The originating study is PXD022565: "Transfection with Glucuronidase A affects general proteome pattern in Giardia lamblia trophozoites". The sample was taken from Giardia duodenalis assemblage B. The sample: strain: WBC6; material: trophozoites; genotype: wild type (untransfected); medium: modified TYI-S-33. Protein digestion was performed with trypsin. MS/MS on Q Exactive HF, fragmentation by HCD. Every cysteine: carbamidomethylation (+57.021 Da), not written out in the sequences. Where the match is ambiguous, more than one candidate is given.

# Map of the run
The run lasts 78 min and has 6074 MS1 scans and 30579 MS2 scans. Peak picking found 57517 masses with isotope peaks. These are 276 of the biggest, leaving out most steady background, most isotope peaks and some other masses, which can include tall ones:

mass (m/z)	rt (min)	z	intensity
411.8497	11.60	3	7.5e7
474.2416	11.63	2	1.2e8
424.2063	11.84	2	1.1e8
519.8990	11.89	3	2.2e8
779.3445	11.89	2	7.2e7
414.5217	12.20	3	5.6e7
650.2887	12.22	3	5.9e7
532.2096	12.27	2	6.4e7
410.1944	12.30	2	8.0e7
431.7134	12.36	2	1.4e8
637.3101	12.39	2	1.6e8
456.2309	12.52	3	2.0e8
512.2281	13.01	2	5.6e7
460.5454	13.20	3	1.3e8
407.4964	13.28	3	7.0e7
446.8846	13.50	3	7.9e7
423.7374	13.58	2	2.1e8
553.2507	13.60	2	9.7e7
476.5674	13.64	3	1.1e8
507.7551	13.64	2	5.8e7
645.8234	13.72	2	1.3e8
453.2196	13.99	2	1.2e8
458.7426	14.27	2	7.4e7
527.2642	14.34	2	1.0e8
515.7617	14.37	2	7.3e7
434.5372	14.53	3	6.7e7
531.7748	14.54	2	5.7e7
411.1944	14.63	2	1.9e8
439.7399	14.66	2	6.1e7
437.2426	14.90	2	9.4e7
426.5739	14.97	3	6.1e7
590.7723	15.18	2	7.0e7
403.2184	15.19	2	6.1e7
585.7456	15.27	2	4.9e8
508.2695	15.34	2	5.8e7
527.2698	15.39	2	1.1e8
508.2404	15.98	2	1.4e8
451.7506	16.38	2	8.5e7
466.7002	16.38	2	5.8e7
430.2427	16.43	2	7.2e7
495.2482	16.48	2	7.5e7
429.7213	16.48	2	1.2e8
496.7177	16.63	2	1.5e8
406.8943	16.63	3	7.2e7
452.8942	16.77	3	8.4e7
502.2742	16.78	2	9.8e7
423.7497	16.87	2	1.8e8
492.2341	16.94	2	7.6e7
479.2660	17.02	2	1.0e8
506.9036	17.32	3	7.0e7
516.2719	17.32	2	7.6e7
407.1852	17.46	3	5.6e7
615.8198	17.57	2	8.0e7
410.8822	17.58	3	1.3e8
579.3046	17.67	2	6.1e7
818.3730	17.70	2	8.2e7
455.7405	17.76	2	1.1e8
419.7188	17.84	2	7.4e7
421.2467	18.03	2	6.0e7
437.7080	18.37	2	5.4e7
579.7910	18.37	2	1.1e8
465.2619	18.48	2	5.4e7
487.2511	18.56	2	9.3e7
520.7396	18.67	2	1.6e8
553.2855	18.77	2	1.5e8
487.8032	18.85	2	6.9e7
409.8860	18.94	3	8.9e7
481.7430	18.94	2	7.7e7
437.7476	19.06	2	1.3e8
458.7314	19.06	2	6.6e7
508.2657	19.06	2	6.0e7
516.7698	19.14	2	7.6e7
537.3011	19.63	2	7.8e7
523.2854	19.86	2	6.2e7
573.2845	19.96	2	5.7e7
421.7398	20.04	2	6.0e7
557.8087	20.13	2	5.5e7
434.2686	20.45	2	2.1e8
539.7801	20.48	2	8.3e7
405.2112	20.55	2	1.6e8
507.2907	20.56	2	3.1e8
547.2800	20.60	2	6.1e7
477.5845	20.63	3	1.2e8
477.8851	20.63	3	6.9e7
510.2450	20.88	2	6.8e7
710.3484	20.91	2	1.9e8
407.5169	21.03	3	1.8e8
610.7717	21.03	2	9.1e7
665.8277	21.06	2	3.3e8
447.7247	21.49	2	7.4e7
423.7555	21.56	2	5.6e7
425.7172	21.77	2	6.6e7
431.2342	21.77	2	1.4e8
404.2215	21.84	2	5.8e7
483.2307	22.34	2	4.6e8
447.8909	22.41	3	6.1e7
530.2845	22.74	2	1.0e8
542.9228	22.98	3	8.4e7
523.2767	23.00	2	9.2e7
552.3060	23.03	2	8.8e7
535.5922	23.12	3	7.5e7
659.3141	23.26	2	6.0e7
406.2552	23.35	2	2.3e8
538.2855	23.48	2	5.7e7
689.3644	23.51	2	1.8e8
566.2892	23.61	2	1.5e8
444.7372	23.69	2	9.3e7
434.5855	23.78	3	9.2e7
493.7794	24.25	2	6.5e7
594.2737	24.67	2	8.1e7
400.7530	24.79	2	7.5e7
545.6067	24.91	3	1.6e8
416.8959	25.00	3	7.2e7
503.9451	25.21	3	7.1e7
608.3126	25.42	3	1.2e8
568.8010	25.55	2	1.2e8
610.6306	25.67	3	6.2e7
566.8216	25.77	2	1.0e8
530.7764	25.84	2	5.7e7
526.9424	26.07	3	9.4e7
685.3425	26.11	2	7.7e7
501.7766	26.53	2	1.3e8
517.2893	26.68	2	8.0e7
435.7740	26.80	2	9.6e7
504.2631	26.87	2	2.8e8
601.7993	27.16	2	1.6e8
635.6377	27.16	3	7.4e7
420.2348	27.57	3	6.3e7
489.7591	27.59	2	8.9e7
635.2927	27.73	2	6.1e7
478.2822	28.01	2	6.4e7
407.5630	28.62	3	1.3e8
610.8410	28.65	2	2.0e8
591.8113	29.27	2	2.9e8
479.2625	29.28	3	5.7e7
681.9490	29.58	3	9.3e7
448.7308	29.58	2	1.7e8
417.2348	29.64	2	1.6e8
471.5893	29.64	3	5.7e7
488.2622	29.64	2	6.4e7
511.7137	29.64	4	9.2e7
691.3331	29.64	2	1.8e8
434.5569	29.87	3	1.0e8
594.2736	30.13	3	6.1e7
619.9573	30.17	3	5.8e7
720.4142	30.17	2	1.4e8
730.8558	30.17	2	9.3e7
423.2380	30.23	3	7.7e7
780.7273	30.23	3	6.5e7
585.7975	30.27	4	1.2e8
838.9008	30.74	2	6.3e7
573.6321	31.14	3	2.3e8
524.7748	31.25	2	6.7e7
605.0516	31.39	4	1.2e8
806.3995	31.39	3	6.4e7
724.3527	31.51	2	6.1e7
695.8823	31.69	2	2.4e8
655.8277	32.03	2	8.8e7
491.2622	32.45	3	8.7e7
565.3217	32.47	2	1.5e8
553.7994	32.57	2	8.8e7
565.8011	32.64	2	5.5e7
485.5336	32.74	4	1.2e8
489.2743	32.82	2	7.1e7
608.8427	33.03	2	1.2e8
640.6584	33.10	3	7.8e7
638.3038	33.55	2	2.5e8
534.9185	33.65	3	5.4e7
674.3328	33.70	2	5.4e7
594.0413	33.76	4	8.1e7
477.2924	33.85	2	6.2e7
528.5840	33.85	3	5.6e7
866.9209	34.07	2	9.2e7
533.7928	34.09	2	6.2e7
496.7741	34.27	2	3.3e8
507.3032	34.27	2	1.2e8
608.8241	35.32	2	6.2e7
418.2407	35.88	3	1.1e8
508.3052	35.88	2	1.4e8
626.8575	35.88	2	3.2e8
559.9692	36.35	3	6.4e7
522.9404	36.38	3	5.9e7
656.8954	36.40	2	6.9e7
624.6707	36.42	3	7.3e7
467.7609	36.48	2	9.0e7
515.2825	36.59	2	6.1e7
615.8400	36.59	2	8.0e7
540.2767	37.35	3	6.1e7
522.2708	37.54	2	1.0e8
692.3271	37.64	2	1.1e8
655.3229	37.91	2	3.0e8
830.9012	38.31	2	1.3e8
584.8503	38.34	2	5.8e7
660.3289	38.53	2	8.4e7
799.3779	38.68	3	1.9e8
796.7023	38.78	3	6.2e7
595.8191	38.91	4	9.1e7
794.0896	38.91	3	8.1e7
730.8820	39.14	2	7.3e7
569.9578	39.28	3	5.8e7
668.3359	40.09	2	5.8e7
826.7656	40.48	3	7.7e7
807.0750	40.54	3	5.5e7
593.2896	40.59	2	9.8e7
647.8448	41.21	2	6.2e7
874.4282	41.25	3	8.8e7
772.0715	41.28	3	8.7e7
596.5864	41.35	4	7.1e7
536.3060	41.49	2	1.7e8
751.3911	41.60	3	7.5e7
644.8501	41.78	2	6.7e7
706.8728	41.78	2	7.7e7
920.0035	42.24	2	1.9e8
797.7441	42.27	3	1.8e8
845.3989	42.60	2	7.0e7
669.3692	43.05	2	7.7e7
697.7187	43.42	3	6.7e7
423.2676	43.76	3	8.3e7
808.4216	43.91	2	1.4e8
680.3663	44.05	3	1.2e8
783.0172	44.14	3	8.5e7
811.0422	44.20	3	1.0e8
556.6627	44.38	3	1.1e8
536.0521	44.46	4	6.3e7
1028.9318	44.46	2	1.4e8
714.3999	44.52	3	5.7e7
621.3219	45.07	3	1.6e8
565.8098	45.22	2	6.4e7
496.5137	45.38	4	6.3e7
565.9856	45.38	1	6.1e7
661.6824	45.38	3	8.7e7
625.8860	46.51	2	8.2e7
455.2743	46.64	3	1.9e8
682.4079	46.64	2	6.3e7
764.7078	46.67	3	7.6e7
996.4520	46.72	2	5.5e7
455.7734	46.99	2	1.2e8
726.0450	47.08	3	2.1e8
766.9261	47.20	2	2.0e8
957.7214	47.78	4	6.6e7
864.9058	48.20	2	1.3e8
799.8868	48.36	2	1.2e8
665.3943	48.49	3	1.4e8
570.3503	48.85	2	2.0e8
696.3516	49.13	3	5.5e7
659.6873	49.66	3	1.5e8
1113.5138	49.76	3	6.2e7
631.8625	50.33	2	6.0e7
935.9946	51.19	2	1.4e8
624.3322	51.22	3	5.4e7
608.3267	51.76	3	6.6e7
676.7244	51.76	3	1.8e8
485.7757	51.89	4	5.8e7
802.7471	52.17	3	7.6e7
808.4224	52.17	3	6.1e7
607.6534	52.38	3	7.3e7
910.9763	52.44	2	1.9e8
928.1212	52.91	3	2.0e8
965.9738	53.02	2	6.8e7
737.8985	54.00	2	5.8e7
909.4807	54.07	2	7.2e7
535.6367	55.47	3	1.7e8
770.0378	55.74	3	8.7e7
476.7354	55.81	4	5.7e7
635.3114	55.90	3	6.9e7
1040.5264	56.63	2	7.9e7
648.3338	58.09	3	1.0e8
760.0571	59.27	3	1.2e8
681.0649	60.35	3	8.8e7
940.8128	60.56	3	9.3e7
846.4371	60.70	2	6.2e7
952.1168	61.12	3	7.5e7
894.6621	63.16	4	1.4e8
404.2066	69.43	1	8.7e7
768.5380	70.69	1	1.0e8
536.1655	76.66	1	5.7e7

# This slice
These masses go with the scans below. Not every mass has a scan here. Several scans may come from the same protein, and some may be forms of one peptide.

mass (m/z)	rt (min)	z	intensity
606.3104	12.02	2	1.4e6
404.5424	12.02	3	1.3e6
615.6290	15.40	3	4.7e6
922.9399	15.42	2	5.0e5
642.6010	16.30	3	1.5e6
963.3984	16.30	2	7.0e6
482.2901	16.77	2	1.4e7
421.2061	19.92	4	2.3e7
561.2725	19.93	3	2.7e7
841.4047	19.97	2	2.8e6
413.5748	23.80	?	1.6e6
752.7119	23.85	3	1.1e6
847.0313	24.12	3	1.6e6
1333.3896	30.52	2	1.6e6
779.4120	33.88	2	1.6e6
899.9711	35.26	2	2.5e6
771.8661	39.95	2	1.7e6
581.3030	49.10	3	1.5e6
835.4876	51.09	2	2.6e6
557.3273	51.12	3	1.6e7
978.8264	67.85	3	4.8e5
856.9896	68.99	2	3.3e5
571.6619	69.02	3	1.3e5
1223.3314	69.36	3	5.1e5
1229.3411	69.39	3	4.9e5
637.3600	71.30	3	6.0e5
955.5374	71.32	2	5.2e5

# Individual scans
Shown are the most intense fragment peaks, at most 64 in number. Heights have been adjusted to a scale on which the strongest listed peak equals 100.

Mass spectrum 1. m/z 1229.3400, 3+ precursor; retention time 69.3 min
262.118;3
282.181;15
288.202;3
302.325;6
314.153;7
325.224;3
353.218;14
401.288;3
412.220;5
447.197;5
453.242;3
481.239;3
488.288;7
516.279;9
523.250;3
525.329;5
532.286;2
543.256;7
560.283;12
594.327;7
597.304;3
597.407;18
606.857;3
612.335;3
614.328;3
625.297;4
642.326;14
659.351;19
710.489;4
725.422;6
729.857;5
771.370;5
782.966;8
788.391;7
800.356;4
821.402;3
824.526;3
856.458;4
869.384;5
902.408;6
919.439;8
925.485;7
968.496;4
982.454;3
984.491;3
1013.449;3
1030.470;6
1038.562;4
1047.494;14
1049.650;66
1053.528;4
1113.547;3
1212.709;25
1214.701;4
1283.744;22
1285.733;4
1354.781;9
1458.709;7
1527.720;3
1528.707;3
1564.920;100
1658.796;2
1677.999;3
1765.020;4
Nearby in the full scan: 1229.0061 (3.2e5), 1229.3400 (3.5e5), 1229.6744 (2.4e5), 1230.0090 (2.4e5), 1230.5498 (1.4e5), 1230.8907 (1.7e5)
Top hit: ANFNLVEMQPTNVSLLM(ox)SIPLAAYPQNLPVLIR via the M+3 peak
Probability: 90%
Peak annotations: 262.118 int NF, 282.181 int PLA, 288.202 y2, 353.218 int PLAA, 401.288 y3, 412.220 int PTNV, 447.197 b4, 453.242 int PQNL, 516.279 int PLAAY, 525.329 y9++, 532.286 a5, 543.256 b5-NH3, 560.283 b5, 597.407 y5, 606.857 y10++, 612.335 int PTNVSL, 642.326 b6-NH3, 659.351 b6, 710.489 y6, 771.370 b7-NH3, 782.966 y14++, 788.391 b7, 824.526 y7, 902.408 b8-NH3, 919.439 b8, 1030.470 b9-NH3, 1047.494 b9, 1049.650 y9, 1212.709 y10, 1283.744 y11, 1354.781 y12, 1458.709 b13, 1527.720 b14-H2O, 1528.707 b14-NH3, 1564.920 y14, 1658.796 b15, 1677.999 y15, 1765.020 y16

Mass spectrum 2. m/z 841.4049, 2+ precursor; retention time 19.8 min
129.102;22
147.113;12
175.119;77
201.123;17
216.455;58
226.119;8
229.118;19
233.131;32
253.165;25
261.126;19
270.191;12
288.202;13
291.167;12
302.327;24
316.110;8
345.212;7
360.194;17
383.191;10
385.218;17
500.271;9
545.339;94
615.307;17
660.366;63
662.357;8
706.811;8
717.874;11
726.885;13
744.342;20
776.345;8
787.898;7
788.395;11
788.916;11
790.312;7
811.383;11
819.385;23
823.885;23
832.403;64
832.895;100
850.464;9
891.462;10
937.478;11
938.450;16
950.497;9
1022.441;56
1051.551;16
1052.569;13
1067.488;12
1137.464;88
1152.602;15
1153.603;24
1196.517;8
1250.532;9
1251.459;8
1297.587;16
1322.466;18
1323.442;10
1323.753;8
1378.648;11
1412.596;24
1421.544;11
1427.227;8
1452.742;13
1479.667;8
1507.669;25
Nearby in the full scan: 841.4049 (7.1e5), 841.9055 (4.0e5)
Top hit: LRDTEEYDDLKER
Probability: 99%
Peak annotations: 175.119 y1, 201.123 int DL-CO, 229.118 int DL, 253.165 b2-NH3, 270.191 b2, 385.218 b3, 545.339 y4, 615.307 b5, 660.366 y5, 706.811 y11++, 744.342 b6, 776.345 y12-NH3++, 832.403 parent-H2O++, 832.895 parent-NH3++, 938.450 y7, 1022.441 b8, 1067.488 y8, 1137.464 b9, 1250.532 b10, 1297.587 y10, 1378.648 b11, 1412.596 y11, 1507.669 b12

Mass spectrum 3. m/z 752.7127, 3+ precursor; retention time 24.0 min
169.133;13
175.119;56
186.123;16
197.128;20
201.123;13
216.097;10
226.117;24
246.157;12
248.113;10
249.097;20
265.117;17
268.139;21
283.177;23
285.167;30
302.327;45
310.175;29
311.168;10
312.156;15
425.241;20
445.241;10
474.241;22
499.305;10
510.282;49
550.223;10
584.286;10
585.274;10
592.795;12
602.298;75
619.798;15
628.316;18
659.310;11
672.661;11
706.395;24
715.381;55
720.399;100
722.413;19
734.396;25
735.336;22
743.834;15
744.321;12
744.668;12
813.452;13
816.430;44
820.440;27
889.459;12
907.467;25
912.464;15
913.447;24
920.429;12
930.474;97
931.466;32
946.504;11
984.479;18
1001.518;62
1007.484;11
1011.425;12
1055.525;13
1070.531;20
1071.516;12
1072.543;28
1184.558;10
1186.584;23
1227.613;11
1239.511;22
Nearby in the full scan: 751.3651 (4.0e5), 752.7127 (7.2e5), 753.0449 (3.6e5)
Top hit: QRPQPVNSYNAANTIQNNAR
Probability: 99%
Peak annotations: 169.133 int PV-CO, 175.119 y1, 197.128 int PV, 216.097 int NT, 226.117 int PQ, 246.157 y2, 268.139 b2-NH3, 285.167 b2, 311.168 int PVN, 445.241 b8-H2O++, 474.241 y4, 510.282 b4, 584.286 b10-NH3++, 585.274 y5-NH3, 592.795 b10++, 602.298 y5, 619.798 b11-NH3++, 628.316 b11++, 706.395 b6, 715.381 y6, 816.430 y7, 820.440 b7, 889.459 b8-H2O, 907.467 b8, 912.464 y8-H2O, 913.447 y8-NH3, 930.474 y8, 984.479 y9-NH3, 1001.518 y9, 1055.525 y10-NH3, 1070.531 b9, 1072.543 y10, 1184.558 b10, 1186.584 y11

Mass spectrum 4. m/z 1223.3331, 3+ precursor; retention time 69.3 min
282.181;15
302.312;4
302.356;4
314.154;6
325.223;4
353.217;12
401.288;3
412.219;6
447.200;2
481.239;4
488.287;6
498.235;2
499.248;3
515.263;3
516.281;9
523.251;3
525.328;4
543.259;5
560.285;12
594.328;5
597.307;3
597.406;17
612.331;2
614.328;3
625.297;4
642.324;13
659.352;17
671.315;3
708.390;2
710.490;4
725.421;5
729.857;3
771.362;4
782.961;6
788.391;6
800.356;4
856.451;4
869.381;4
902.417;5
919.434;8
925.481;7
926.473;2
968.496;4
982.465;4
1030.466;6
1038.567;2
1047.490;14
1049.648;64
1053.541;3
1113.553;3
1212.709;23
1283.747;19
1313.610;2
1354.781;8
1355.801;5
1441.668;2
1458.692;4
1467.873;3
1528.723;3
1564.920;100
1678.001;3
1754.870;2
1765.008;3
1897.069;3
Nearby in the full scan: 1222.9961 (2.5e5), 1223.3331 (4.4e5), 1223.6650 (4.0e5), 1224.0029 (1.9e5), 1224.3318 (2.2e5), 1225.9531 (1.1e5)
Top hit: ANFNLVEMQPTNVSLLMSIPLAAYPQNLPVLIR via the M+1 peak
Probability: 98%
Peak annotations: 282.181 int PLA, 353.217 int PLAA, 401.288 y3, 412.219 int PTNV, 447.200 b4, 499.248 int PTNVS, 516.281 int PLAAY, 525.328 y9++, 543.259 b5-NH3, 560.285 b5, 597.406 y5, 612.331 int PTNVSL, 642.324 b6-NH3, 659.352 b6, 710.490 y6, 771.362 b7-NH3, 782.961 y14++, 788.391 b7, 902.417 b8-NH3, 919.434 b8, 1030.466 b9-NH3, 1047.490 b9, 1049.648 y9, 1212.709 y10, 1283.747 y11, 1354.781 y12, 1441.668 b13-NH3, 1458.692 b13, 1467.873 y13, 1528.723 b14-NH3, 1564.920 y14, 1678.001 y15, 1754.870 b16-NH3

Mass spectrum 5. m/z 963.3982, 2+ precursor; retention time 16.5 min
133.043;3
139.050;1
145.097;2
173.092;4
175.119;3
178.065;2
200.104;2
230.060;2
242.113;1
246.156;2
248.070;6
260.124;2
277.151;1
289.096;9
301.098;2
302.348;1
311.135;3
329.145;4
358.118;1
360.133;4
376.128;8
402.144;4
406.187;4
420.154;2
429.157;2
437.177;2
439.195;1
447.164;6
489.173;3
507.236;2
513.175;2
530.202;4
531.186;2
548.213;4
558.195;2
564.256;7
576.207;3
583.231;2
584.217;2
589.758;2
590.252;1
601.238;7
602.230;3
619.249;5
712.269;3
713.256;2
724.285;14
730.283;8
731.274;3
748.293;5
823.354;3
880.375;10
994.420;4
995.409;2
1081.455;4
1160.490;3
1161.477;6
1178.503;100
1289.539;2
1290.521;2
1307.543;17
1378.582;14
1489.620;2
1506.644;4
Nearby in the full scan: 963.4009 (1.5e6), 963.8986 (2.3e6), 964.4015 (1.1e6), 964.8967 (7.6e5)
Top hit: TASCQAEPSNGVCGTCAR
Probability: 99%
Peak annotations: 133.043 Imm-C(cam), 145.097 a2, 173.092 b2, 175.119 y1, 200.104 int QA, 230.060 int SC-H2O, 242.113 b3-H2O, 246.156 y2, 248.070 int SC, 260.124 b3, 289.096 int CQ, 311.135 int QAE-H2O, 329.145 int QAE, 358.118 int SCQ-H2O, 360.133 int CQA, 376.128 int SCQ, 402.144 b4-H2O, 406.187 y3, 420.154 b4, 447.164 int ASCQ, 489.173 int CQAE, 507.236 y4, 530.202 b5-H2O, 531.186 b5-NH3, 548.213 b5, 564.256 y5, 589.758 y11++, 601.238 b6-H2O, 619.249 b6, 724.285 y6, 730.283 b7-H2O, 748.293 b7, 823.354 y7, 880.375 y8, 994.420 y9, 1081.455 y10, 1160.490 y11-H2O, 1161.477 y11-NH3, 1178.503 y11, 1289.539 y12-H2O, 1290.521 y12-NH3, 1307.543 y12, 1378.582 y13, 1489.620 y14-NH3, 1506.644 y14

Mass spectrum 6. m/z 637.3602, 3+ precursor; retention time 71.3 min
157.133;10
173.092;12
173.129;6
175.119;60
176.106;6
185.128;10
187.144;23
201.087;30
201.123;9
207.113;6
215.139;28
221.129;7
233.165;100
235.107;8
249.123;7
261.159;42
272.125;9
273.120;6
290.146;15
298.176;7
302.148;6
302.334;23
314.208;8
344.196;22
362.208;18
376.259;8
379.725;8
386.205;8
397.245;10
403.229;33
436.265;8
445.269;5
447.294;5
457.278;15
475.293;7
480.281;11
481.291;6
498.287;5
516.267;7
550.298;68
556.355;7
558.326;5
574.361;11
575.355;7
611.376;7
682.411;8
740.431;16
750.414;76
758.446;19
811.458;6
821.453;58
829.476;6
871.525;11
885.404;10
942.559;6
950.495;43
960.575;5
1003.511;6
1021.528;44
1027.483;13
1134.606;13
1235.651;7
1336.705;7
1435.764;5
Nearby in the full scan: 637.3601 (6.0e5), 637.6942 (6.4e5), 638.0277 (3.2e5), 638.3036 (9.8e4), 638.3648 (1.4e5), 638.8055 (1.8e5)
Top hit: FITIVTTLAEALSFIDR
Probability: 99%
Peak annotations: 157.133 int LA-CO, 173.092 int AE-CO, 173.129 int VT-CO, 175.119 y1, 185.128 int LA, 187.144 int IT-CO, 201.087 int AE, 201.123 int VT, 207.113 int SF-CO, 215.139 int IT, 233.165 a2, 235.107 int SF, 261.159 b2, 272.125 int AEA, 273.120 y2-NH3, 290.146 y2, 314.208 int TIV, 344.196 b3-H2O, 362.208 b3, 386.205 y3-NH3, 403.229 y3, 447.294 a4, 457.278 b4-H2O, 475.293 b4, 550.298 y4, 556.355 b5-H2O, 574.361 b5, 750.414 y6, 758.446 b7-H2O, 821.453 y7, 871.525 b8-H2O, 942.559 b9-H2O, 950.495 y8, 960.575 b9, 1003.511 y9-H2O, 1021.528 y9, 1134.606 y10, 1235.651 y11, 1336.705 y12, 1435.764 y13

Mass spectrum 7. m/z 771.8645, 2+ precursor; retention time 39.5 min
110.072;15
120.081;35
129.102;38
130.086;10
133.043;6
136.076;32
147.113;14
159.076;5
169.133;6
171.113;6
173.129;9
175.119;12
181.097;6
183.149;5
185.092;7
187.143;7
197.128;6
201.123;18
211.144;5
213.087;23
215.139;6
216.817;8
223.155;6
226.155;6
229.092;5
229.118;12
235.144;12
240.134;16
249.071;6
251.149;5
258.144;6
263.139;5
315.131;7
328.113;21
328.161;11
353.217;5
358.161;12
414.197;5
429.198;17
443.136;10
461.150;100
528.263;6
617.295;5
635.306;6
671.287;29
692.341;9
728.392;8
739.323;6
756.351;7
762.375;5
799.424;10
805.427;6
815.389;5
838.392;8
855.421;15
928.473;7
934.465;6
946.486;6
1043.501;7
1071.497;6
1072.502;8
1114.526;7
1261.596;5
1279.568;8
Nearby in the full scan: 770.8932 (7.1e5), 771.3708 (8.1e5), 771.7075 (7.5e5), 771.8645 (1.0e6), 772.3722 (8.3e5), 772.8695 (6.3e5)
Top hit: VYTDEELGSMLER via the M+1 peak
Probability: 85%
Peak annotations: 136.076 Imm-Y, 175.119 y1, 235.144 a2, 263.139 b2, 692.341 y6, 805.427 y7, 934.465 y8, 1279.568 y11

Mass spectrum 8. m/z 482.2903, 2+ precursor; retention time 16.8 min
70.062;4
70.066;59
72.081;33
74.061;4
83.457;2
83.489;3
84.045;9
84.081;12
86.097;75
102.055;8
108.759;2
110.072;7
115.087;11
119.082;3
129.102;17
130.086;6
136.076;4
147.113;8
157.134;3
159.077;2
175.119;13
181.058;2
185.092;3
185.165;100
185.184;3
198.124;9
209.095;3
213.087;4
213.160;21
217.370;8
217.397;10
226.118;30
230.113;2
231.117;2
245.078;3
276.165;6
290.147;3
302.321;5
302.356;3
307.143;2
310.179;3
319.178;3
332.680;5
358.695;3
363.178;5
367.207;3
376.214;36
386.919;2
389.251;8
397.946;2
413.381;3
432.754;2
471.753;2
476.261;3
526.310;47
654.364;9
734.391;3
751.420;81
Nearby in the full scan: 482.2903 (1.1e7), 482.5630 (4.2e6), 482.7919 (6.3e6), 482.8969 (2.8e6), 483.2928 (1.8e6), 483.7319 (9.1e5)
Top hit: VIPQHLTR
Probability: 99%
Peak annotations: 70.066 Imm-P, 72.081 Imm-V, 74.061 Imm-T, 84.045 Imm-Q-NH3, 86.097 Imm-L/I, 110.072 Imm-H, 175.119 y1, 185.165 a2, 198.124 int PQ-CO, 213.160 b2, 226.118 int PQ, 276.165 y2, 319.178 y5-NH3++, 363.178 int PQH, 367.207 y6-H2O++, 376.214 y6++, 389.251 y3, 432.754 y7++, 476.261 int IPQH, 526.310 y4, 654.364 y5, 734.391 y6-NH3, 751.420 y6

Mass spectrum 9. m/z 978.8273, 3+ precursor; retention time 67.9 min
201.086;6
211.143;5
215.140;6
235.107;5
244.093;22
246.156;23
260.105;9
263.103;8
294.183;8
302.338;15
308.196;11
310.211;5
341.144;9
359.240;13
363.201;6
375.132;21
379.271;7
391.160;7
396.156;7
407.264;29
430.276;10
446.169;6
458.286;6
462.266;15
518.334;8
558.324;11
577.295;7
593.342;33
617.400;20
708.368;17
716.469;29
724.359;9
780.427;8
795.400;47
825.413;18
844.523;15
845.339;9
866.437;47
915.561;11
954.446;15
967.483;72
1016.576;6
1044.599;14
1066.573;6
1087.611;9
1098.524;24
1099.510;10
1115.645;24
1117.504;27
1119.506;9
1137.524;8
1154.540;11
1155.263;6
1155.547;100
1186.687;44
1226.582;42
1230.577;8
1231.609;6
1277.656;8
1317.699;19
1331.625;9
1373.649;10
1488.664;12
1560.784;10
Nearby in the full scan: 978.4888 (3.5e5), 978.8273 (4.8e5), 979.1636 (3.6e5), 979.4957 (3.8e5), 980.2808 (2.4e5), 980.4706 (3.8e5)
Top hit: unassigned
A peptide near this m/z would explain some peaks: YSYYGWELGPADVVTLYETFDVSTR (3+), giving 363.201 y3, 462.266 y4, 577.295 y5, 724.359 y6, 825.413 y7

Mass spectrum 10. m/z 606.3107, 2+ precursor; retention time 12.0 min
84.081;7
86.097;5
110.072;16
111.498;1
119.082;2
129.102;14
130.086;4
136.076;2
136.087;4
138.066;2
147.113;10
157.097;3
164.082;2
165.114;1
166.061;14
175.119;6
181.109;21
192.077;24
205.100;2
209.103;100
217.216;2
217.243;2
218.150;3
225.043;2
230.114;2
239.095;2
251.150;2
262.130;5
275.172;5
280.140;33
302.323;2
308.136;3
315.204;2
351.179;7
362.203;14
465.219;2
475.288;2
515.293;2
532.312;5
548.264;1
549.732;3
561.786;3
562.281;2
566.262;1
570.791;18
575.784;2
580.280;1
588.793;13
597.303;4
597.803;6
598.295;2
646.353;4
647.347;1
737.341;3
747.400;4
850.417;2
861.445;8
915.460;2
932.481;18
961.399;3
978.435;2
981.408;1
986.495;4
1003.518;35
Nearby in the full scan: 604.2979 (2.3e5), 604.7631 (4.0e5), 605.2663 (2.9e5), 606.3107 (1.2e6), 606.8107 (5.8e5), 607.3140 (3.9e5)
Top hit: AHAANTNGISGAK
Probability: 99%
Peak annotations: 84.081 Imm-K-NH3, 86.097 Imm-L/I, 110.072 Imm-H, 129.102 y1-H2O, 130.086 y1-NH3, 147.113 y1, 181.109 a2, 209.103 b2, 218.150 y2, 262.130 b3-H2O, 275.172 y3, 280.140 b3, 351.179 b4, 362.203 y4, 465.219 b5, 475.288 y5, 532.312 y6, 561.786 y12-H2O++, 562.281 y12-NH3++, 570.791 y12++, 597.303 parent-H2O++, 597.803 parent-NH3++, 646.353 y7, 747.400 y8, 850.417 b9, 861.445 y9, 915.460 y10-NH3, 932.481 y10, 986.495 y11-NH3, 1003.518 y11

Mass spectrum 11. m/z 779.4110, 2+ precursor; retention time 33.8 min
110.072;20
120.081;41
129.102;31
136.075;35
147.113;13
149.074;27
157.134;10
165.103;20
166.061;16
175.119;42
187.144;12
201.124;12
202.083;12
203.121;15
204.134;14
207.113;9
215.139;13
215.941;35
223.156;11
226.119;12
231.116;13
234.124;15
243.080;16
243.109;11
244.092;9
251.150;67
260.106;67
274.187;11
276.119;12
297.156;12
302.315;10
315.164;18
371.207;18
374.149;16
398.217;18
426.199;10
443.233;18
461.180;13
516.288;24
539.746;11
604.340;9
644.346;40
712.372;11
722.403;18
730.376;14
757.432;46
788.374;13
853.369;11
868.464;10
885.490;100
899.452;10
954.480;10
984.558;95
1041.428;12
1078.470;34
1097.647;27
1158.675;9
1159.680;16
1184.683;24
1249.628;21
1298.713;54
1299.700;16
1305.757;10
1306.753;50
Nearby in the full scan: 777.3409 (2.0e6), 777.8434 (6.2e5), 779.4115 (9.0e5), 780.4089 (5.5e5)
Top hit: MQNSLVQLQNQVR
Probability: 99%
Peak annotations: 175.119 y1, 201.124 int SL, 202.083 int NS, 243.080 b2-NH3, 243.109 int QN, 260.106 b2, 274.187 y2, 297.156 int NSL-H2O, 315.164 int NSL, 374.149 b3, 461.180 b4, 516.288 y4, 644.346 y5, 757.432 y6, 868.464 y7-NH3, 885.490 y7, 984.558 y8, 1097.647 y9, 1184.683 y10, 1298.713 y11

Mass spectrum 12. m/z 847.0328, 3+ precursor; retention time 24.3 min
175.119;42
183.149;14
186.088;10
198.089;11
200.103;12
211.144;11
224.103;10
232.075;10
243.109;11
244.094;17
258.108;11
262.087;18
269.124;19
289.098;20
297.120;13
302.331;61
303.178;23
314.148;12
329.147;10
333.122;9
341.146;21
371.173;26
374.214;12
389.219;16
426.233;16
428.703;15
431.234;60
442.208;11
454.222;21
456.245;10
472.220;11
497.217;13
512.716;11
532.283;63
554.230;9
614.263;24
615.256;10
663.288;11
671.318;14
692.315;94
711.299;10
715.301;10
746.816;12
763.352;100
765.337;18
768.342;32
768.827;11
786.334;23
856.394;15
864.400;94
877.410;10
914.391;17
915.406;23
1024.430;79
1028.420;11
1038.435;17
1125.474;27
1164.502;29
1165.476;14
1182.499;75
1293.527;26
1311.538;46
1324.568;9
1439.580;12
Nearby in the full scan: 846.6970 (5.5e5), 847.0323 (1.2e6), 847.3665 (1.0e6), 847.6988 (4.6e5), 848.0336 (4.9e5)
Top hit: none found

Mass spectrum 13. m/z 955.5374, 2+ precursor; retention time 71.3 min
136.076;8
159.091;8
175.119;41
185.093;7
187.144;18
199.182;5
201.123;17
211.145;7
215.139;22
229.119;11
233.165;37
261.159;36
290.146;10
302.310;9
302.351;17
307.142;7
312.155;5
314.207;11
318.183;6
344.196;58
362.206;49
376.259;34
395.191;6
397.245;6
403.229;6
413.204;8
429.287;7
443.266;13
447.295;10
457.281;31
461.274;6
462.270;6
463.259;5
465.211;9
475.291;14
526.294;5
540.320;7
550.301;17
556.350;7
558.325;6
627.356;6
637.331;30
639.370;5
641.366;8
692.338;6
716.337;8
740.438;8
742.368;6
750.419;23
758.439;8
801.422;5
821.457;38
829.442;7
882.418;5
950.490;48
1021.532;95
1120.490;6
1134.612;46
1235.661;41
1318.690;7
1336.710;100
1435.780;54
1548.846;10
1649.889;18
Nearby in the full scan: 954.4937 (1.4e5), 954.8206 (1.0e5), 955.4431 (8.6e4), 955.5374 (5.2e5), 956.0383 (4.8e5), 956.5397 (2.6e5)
Same neutral mass as scan 6, in a different charge state and at about the same time. The peaks in common include scan 6's y6, y7, y8, y9, y10, y11, y12 and y13.
Top hit: FITIVTTLAEALSFIDR
Probability: 99%
Peak annotations: 175.119 y1, 187.144 int IT-CO, 201.123 int VT, 215.139 int IT, 229.119 int ID, 233.165 a2, 261.159 b2, 290.146 y2, 314.207 int TIV, 344.196 b3-H2O, 362.206 b3, 403.229 y3, 447.295 a4, 457.281 b4-H2O, 461.274 int LSFI, 475.291 b4, 550.301 y4, 556.350 b5-H2O, 637.331 y5, 750.419 y6, 758.439 b7-H2O, 821.457 y7, 950.490 y8, 1021.532 y9, 1134.612 y10, 1235.661 y11, 1318.690 y12-H2O, 1336.710 y12, 1435.780 y13, 1548.846 y14, 1649.889 y15

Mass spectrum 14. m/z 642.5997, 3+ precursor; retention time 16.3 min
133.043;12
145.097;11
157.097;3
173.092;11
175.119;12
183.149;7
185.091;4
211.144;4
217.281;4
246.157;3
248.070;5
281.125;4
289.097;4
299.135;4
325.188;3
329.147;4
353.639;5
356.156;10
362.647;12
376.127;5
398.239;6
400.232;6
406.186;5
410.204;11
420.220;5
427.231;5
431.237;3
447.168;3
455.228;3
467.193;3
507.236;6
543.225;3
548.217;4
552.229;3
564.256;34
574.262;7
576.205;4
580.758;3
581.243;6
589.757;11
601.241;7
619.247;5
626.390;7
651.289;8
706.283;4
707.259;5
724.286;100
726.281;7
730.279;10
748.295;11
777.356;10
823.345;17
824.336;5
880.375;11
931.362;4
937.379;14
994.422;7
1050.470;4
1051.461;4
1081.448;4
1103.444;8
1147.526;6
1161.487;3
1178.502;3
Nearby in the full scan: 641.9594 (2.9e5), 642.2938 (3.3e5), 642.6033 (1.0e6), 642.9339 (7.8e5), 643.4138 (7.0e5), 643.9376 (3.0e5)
The same neutral mass as scan 5, in a different charge state and at about the same time. The peaks in common include scan 5's y5, y6, y7, y8, y9, y10, y11 and y11++.
Top hit: TASCQAEPSNGVCGTCAR
Probability: 99%
Peak annotations: 133.043 Imm-C(cam), 145.097 a2, 157.097 int GV, 173.092 b2, 175.119 y1, 185.091 int PS, 246.157 y2, 248.070 int SC, 281.125 int PSN-H2O, 289.097 int CQ, 299.135 int PSN, 329.147 int QAE, 353.639 y6-H2O++, 356.156 int PSNG, 362.647 y6++, 376.127 int SCQ, 406.186 y3, 447.168 int ASCQ, 455.228 int PSNGV, 507.236 y4, 548.217 b5, 564.256 y5, 580.758 y11-H2O++, 581.243 y11-NH3++, 589.757 y11++, 601.241 b6-H2O, 619.247 b6, 706.283 y6-H2O, 707.259 y6-NH3, 724.286 y6, 730.279 b7-H2O, 748.295 b7, 823.345 y7, 880.375 y8, 994.422 y9, 1081.448 y10, 1103.444 b11, 1161.487 y11-NH3, 1178.502 y11
Probably mixed in: CKTSTQAPLNGDCAASSR (3+), giving 420.220 y4, 651.289 y6, 777.356 b7, 937.379 y9, 1050.470 y10

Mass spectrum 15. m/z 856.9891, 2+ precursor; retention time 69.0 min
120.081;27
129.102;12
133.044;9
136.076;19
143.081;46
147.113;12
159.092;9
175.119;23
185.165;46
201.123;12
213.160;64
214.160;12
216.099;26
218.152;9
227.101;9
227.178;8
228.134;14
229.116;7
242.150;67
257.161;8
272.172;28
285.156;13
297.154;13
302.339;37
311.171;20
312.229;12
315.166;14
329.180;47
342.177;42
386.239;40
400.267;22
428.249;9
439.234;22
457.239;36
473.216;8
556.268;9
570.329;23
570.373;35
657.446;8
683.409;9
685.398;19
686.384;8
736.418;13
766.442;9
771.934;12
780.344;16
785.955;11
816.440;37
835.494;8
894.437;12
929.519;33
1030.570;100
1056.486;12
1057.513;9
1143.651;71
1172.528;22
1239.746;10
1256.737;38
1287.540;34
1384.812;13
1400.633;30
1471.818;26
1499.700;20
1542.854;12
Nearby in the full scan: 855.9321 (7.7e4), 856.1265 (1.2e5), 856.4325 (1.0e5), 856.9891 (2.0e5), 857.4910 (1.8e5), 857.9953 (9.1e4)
Top hit: (carb)-VVSQLLTLMDGIKPR
Probability: 90%
Peak annotations: 143.081 b1, 175.119 y1, 216.099 int SQ, 242.150 b2, 272.172 y2, 297.154 int VSQ-H2O, 311.171 b3-H2O, 315.166 int VSQ, 329.180 b3, 400.267 y3, 428.249 int VSQL, 439.234 b4-H2O, 457.239 b4, 570.329 b5, 570.373 y5, 683.409 b6, 685.398 y6, 736.418 y13++, 766.442 b7-H2O, 785.955 y14++, 816.440 y7, 929.519 y8, 1030.570 y9, 1143.651 y10, 1256.737 y11, 1384.812 y12, 1471.818 y13

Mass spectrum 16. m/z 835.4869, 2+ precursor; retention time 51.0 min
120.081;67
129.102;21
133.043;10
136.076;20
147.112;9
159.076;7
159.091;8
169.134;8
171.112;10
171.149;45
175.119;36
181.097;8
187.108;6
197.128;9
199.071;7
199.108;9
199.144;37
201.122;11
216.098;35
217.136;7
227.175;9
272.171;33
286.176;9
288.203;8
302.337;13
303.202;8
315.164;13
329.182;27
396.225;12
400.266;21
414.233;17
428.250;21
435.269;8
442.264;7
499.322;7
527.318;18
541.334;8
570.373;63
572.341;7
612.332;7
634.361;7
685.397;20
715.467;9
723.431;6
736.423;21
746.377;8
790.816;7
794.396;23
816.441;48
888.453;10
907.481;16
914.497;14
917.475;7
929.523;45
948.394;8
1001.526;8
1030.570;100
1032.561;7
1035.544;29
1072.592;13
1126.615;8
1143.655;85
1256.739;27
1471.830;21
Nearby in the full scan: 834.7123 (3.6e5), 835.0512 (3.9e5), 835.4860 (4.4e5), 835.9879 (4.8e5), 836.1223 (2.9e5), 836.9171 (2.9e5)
Against scan 15, this peptide measures about 43.00 Da lighter. Recurring here: scan 15's y6, y7, y8, y9, y10, y11, y13 and y13++. Moved by the same mass: scan 15's b2 to 199.144, b3 to 286.176, b4 to 414.233, b5 to 527.318.
Top hit: VVSQLLTLMDGIKPR
Probability: 99%
Peak annotations: 171.112 int GI, 171.149 a2, 175.119 y1, 187.108 int VS, 199.144 b2, 216.098 int SQ, 227.175 int LL, 272.171 y2, 286.176 b3, 315.164 int VSQ, 329.182 int SQL, 396.225 b4-H2O, 400.266 y3, 414.233 b4, 428.250 int VSQL, 442.264 int SQLL, 499.322 a5, 527.318 b5, 570.373 y5, 685.397 y6, 736.423 y13++, 816.441 y7, 929.523 y8, 1030.570 y9, 1143.655 y10, 1256.739 y11, 1471.830 y13

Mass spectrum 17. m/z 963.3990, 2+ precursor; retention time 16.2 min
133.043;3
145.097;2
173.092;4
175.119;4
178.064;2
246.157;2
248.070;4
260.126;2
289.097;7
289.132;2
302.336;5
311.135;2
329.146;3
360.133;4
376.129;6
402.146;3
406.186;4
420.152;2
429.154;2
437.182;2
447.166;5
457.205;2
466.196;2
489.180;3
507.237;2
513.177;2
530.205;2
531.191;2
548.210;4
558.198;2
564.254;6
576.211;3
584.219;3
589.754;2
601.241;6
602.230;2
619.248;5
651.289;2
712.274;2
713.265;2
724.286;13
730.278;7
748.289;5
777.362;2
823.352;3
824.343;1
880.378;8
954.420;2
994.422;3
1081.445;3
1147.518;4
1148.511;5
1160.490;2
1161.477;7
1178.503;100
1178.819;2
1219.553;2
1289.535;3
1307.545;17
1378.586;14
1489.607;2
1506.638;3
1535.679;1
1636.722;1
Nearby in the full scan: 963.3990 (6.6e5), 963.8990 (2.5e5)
The same precursor as scan 5 and at about the same time. Recurring here: that scan's y8, y9, y10, y11, y11++, y12, y13 and y14.
Top hit: TASCQAEPSNGVCGTCAR
Probability: 99%
Peak annotations: 133.043 Imm-C(cam), 145.097 a2, 173.092 b2, 175.119 y1, 246.157 y2, 248.070 int SC, 260.126 b3, 289.097 int CQ, 311.135 int QAE-H2O, 329.146 int QAE, 360.133 int CQA, 376.129 int SCQ, 402.146 b4-H2O, 406.186 y3, 420.152 b4, 447.166 int ASCQ, 507.237 y4, 530.205 b5-H2O, 531.191 b5-NH3, 548.210 b5, 564.254 y5, 589.754 y11++, 601.241 b6-H2O, 602.230 b6-NH3, 619.248 b6, 724.286 y6, 730.278 b7-H2O, 748.289 b7, 823.352 y7, 880.378 y8, 994.422 y9, 1081.445 y10, 1160.490 y11-H2O, 1161.477 y11-NH3, 1178.503 y11, 1289.535 y12-H2O, 1307.545 y12, 1378.586 y13, 1489.607 y14-NH3, 1506.638 y14

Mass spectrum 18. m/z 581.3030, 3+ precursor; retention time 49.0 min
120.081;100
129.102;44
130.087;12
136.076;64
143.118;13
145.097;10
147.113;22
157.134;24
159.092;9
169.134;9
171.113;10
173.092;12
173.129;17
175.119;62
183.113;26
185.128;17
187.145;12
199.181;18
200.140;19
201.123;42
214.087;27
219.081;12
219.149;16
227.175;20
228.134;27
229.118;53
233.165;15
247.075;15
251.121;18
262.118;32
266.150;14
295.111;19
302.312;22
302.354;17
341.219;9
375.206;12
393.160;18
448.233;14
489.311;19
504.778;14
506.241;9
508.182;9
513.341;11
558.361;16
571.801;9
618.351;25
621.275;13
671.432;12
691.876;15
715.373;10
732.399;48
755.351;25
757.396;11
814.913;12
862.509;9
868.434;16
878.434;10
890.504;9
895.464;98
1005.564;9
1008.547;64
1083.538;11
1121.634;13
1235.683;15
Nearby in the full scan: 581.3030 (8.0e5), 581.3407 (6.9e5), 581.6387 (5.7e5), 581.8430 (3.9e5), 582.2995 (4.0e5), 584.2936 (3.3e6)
Top hit: IDMFNLLYNESVKR
Probability: 99%
Peak annotations: 120.081 Imm-F, 136.076 Imm-Y, 175.119 y1, 199.181 int LL-CO, 200.140 int NL-CO, 201.123 a2, 219.081 int DM-CO, 227.175 int LL, 228.134 int NL, 229.118 b2, 247.075 int DM, 262.118 int FN, 341.219 int NLL, 375.206 int FNL, 393.160 int MFN, 448.233 y7++, 489.311 y4, 504.778 y8++, 506.241 int MFNL, 618.351 y5, 621.275 b5, 691.876 y11++, 715.373 y6-NH3, 732.399 y6, 757.396 y12++, 814.913 y13++, 878.434 y7-NH3, 895.464 y7, 1008.547 y8, 1121.634 y9, 1235.683 y10

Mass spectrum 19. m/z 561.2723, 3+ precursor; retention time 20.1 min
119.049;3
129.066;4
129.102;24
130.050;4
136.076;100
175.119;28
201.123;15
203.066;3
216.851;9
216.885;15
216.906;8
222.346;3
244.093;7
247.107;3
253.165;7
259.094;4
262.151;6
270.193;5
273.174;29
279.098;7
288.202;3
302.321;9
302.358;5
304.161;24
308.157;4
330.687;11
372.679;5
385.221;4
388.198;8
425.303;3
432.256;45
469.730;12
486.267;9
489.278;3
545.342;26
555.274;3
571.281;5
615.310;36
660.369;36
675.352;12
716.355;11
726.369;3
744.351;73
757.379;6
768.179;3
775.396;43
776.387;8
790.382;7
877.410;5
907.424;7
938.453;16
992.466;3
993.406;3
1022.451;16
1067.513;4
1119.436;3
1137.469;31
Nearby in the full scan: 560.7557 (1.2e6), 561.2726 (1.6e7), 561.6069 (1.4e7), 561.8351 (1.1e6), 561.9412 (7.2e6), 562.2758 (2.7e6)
The same neutral mass as scan 2, at another charge and at about the same time. Shared peaks include scan 2's b5, b6, b8, b9, y1, y4, y5 and y7.
Top hit: LRDTEEYDDLKER
Probability: 99%
Peak annotations: 136.076 Imm-Y, 175.119 y1, 253.165 b2-NH3, 259.094 int EE, 270.193 b2, 273.174 y4++, 279.098 int YD, 304.161 y2, 308.157 b5++, 330.687 y5++, 372.679 b6++, 385.221 b3, 388.198 y6++, 432.256 y3, 469.730 y7++, 486.267 b4, 545.342 y4, 555.274 parent-H2O+++, 615.310 b5, 660.369 y5, 716.355 a6, 744.351 b6, 757.379 y6-H2O, 775.396 y6, 907.424 b7, 938.453 y7, 1022.451 b8, 1067.513 y8, 1137.469 b9

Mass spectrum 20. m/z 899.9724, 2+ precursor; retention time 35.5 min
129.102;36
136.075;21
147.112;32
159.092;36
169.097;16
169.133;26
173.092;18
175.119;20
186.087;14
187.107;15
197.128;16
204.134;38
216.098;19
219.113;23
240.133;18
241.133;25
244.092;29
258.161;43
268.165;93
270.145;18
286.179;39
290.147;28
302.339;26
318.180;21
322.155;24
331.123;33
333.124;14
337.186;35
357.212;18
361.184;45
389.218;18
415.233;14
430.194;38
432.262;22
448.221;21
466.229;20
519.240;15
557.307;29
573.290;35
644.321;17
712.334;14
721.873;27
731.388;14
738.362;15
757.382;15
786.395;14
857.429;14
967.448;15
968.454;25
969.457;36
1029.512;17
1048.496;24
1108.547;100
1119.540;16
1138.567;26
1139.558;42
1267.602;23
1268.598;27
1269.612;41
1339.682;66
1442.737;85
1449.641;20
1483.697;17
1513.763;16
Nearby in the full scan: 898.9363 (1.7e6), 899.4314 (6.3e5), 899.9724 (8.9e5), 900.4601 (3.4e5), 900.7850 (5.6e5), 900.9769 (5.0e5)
Top hit: FAVAAPAAATAAAAAPEEAK
Probability: 98%
Peak annotations: 129.102 y1-H2O, 147.112 y1, 219.113 b2, 318.180 b3, 389.218 b4, 557.307 b6, 573.290 y5, 644.321 y6, 786.395 y8, 857.429 y9, 1029.512 y11, 1339.682 y15

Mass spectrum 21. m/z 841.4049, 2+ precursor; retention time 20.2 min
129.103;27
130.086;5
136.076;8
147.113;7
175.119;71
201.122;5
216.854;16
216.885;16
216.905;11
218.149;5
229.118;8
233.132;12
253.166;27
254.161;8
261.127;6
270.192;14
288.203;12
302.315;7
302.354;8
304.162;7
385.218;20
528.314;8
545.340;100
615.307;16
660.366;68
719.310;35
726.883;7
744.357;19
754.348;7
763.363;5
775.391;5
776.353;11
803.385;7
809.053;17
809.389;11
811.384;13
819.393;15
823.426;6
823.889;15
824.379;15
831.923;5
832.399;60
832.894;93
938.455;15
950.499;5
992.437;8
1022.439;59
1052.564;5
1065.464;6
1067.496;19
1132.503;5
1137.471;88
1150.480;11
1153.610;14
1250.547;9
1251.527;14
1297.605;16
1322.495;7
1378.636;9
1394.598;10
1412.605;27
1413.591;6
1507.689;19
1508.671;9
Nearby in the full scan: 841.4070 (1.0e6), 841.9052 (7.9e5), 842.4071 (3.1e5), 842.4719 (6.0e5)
The same precursor as scan 2 and at about the same time. Recurring here: scan 2's b11, b12, y1, y4, y5, y7, y8 and y11.
Top hit: LRDTEEYDDLKER
Probability: 99%
Peak annotations: 136.076 Imm-Y, 175.119 y1, 201.122 int DL-CO, 229.118 int DL, 253.166 b2-NH3, 270.192 b2, 304.162 y2, 385.218 b3, 528.314 y4-NH3, 545.340 y4, 615.307 b5, 660.366 y5, 744.357 b6, 754.348 b12++, 775.391 y6, 776.353 y12-NH3++, 832.399 parent-H2O++, 832.894 parent-NH3++, 938.455 y7, 1022.439 b8, 1067.496 y8, 1137.471 b9, 1250.547 b10, 1378.636 b11, 1394.598 y11-H2O, 1412.605 y11, 1507.689 b12

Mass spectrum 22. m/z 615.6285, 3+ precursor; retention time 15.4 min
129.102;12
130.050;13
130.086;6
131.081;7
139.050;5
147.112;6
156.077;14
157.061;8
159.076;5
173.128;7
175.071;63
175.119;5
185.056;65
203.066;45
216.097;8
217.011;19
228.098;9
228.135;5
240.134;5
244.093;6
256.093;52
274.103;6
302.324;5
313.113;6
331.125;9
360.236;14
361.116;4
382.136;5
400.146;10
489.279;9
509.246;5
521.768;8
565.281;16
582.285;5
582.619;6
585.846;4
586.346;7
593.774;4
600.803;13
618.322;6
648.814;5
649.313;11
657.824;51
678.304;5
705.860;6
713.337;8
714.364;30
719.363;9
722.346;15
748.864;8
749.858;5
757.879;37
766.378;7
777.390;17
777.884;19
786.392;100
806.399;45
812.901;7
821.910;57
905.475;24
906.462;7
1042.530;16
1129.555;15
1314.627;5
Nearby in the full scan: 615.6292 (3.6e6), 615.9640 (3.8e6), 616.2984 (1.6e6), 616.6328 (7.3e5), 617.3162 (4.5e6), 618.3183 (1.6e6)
Top hit: DSAGSINASHVSTEEGRK
Probability: 99%
Peak annotations: 129.102 y1-H2O, 130.086 y1-NH3, 131.081 int SA-CO, 147.112 y1, 159.076 int SA, 175.071 a2, 185.056 b2-H2O, 203.066 b2, 216.097 int SAG, 228.135 int IN, 256.093 b3-H2O, 274.103 b3, 313.113 b4-H2O, 331.125 b4, 360.236 y3, 400.146 b5-H2O, 489.279 y4, 521.768 y9++, 565.281 y10++, 600.803 y11++, 618.322 y5, 648.814 y12-H2O++, 649.313 y12-NH3++, 657.824 y12++, 705.860 y13-NH3++, 714.364 y13++, 719.363 y6, 757.879 y14++, 777.390 y15-H2O++, 777.884 y15-NH3++, 786.392 y15++, 806.399 y7, 812.901 y16-H2O++, 821.910 y16++, 905.475 y8, 1042.530 y9, 1129.555 y10, 1314.627 y12

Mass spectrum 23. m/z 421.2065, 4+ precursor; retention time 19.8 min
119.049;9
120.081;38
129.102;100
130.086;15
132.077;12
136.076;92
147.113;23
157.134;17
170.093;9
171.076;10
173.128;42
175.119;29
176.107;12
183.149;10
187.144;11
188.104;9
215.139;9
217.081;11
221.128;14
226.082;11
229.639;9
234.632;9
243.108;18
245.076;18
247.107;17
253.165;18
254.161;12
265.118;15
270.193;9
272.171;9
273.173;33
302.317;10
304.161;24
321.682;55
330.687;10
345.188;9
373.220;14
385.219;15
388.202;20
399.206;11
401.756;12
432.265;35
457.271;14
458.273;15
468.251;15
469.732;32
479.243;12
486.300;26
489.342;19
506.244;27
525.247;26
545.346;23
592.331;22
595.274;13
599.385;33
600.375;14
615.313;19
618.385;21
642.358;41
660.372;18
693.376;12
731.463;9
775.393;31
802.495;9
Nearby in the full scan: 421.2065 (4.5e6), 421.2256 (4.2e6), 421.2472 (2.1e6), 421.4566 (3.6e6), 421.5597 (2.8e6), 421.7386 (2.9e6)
Same neutral mass as scan 2, in a different charge state and at about the same time. The peaks in common include scan 2's b2, b3, b5, y1, y4 and y5.
Top hit: LRDTEEYDDLKER
Probability: 99%
Peak annotations: 136.076 Imm-Y, 175.119 y1, 217.081 int DT, 234.632 b4-H2O++, 253.165 b2-NH3, 270.193 b2, 273.173 y4++, 304.161 y2, 321.682 y5-H2O++, 330.687 y5++, 385.219 b3, 388.202 y6++, 432.265 y3, 468.251 b4-H2O, 469.732 y7++, 525.247 y8-H2O++, 545.346 y4, 615.313 b5, 642.358 y5-H2O, 660.372 y5, 775.393 y6

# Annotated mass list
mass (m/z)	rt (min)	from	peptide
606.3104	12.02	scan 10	AHAANTNGISGAK
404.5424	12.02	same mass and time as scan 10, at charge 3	AHAANTNGISGAK
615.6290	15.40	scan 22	DSAGSINASHVSTEEGRK
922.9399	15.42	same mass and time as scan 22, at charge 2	DSAGSINASHVSTEEGRK
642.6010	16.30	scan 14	TASCQAEPSNGVCGTCAR
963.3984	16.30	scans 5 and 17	TASCQAEPSNGVCGTCAR
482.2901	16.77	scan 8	VIPQHLTR
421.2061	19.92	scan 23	LRDTEEYDDLKER
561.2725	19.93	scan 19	LRDTEEYDDLKER
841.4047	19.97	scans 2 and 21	LRDTEEYDDLKER
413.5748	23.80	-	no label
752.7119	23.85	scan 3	QRPQPVNSYNAANTIQNNAR
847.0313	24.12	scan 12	no label
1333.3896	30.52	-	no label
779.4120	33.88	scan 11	MQNSLVQLQNQVR
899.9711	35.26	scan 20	FAVAAPAAATAAAAAPEEAK
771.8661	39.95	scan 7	VYTDEELGSMLER via the M+1 peak
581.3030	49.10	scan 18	IDMFNLLYNESVKR
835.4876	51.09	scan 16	VVSQLLTLMDGIKPR
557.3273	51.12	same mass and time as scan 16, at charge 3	VVSQLLTLMDGIKPR
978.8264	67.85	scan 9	no label
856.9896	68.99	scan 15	(carb)-VVSQLLTLMDGIKPR
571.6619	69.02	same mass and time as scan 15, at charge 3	(carb)-VVSQLLTLMDGIKPR
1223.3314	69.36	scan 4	ANFNLVEMQPTNVSLLMSIPLAAYPQNLPVLIR via the M+1 peak
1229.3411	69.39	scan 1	ANFNLVEMQPTNVSLLM(ox)SIPLAAYPQNLPVLIR via the M+3 peak
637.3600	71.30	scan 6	FITIVTTLAEALSFIDR
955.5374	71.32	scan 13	FITIVTTLAEALSFIDR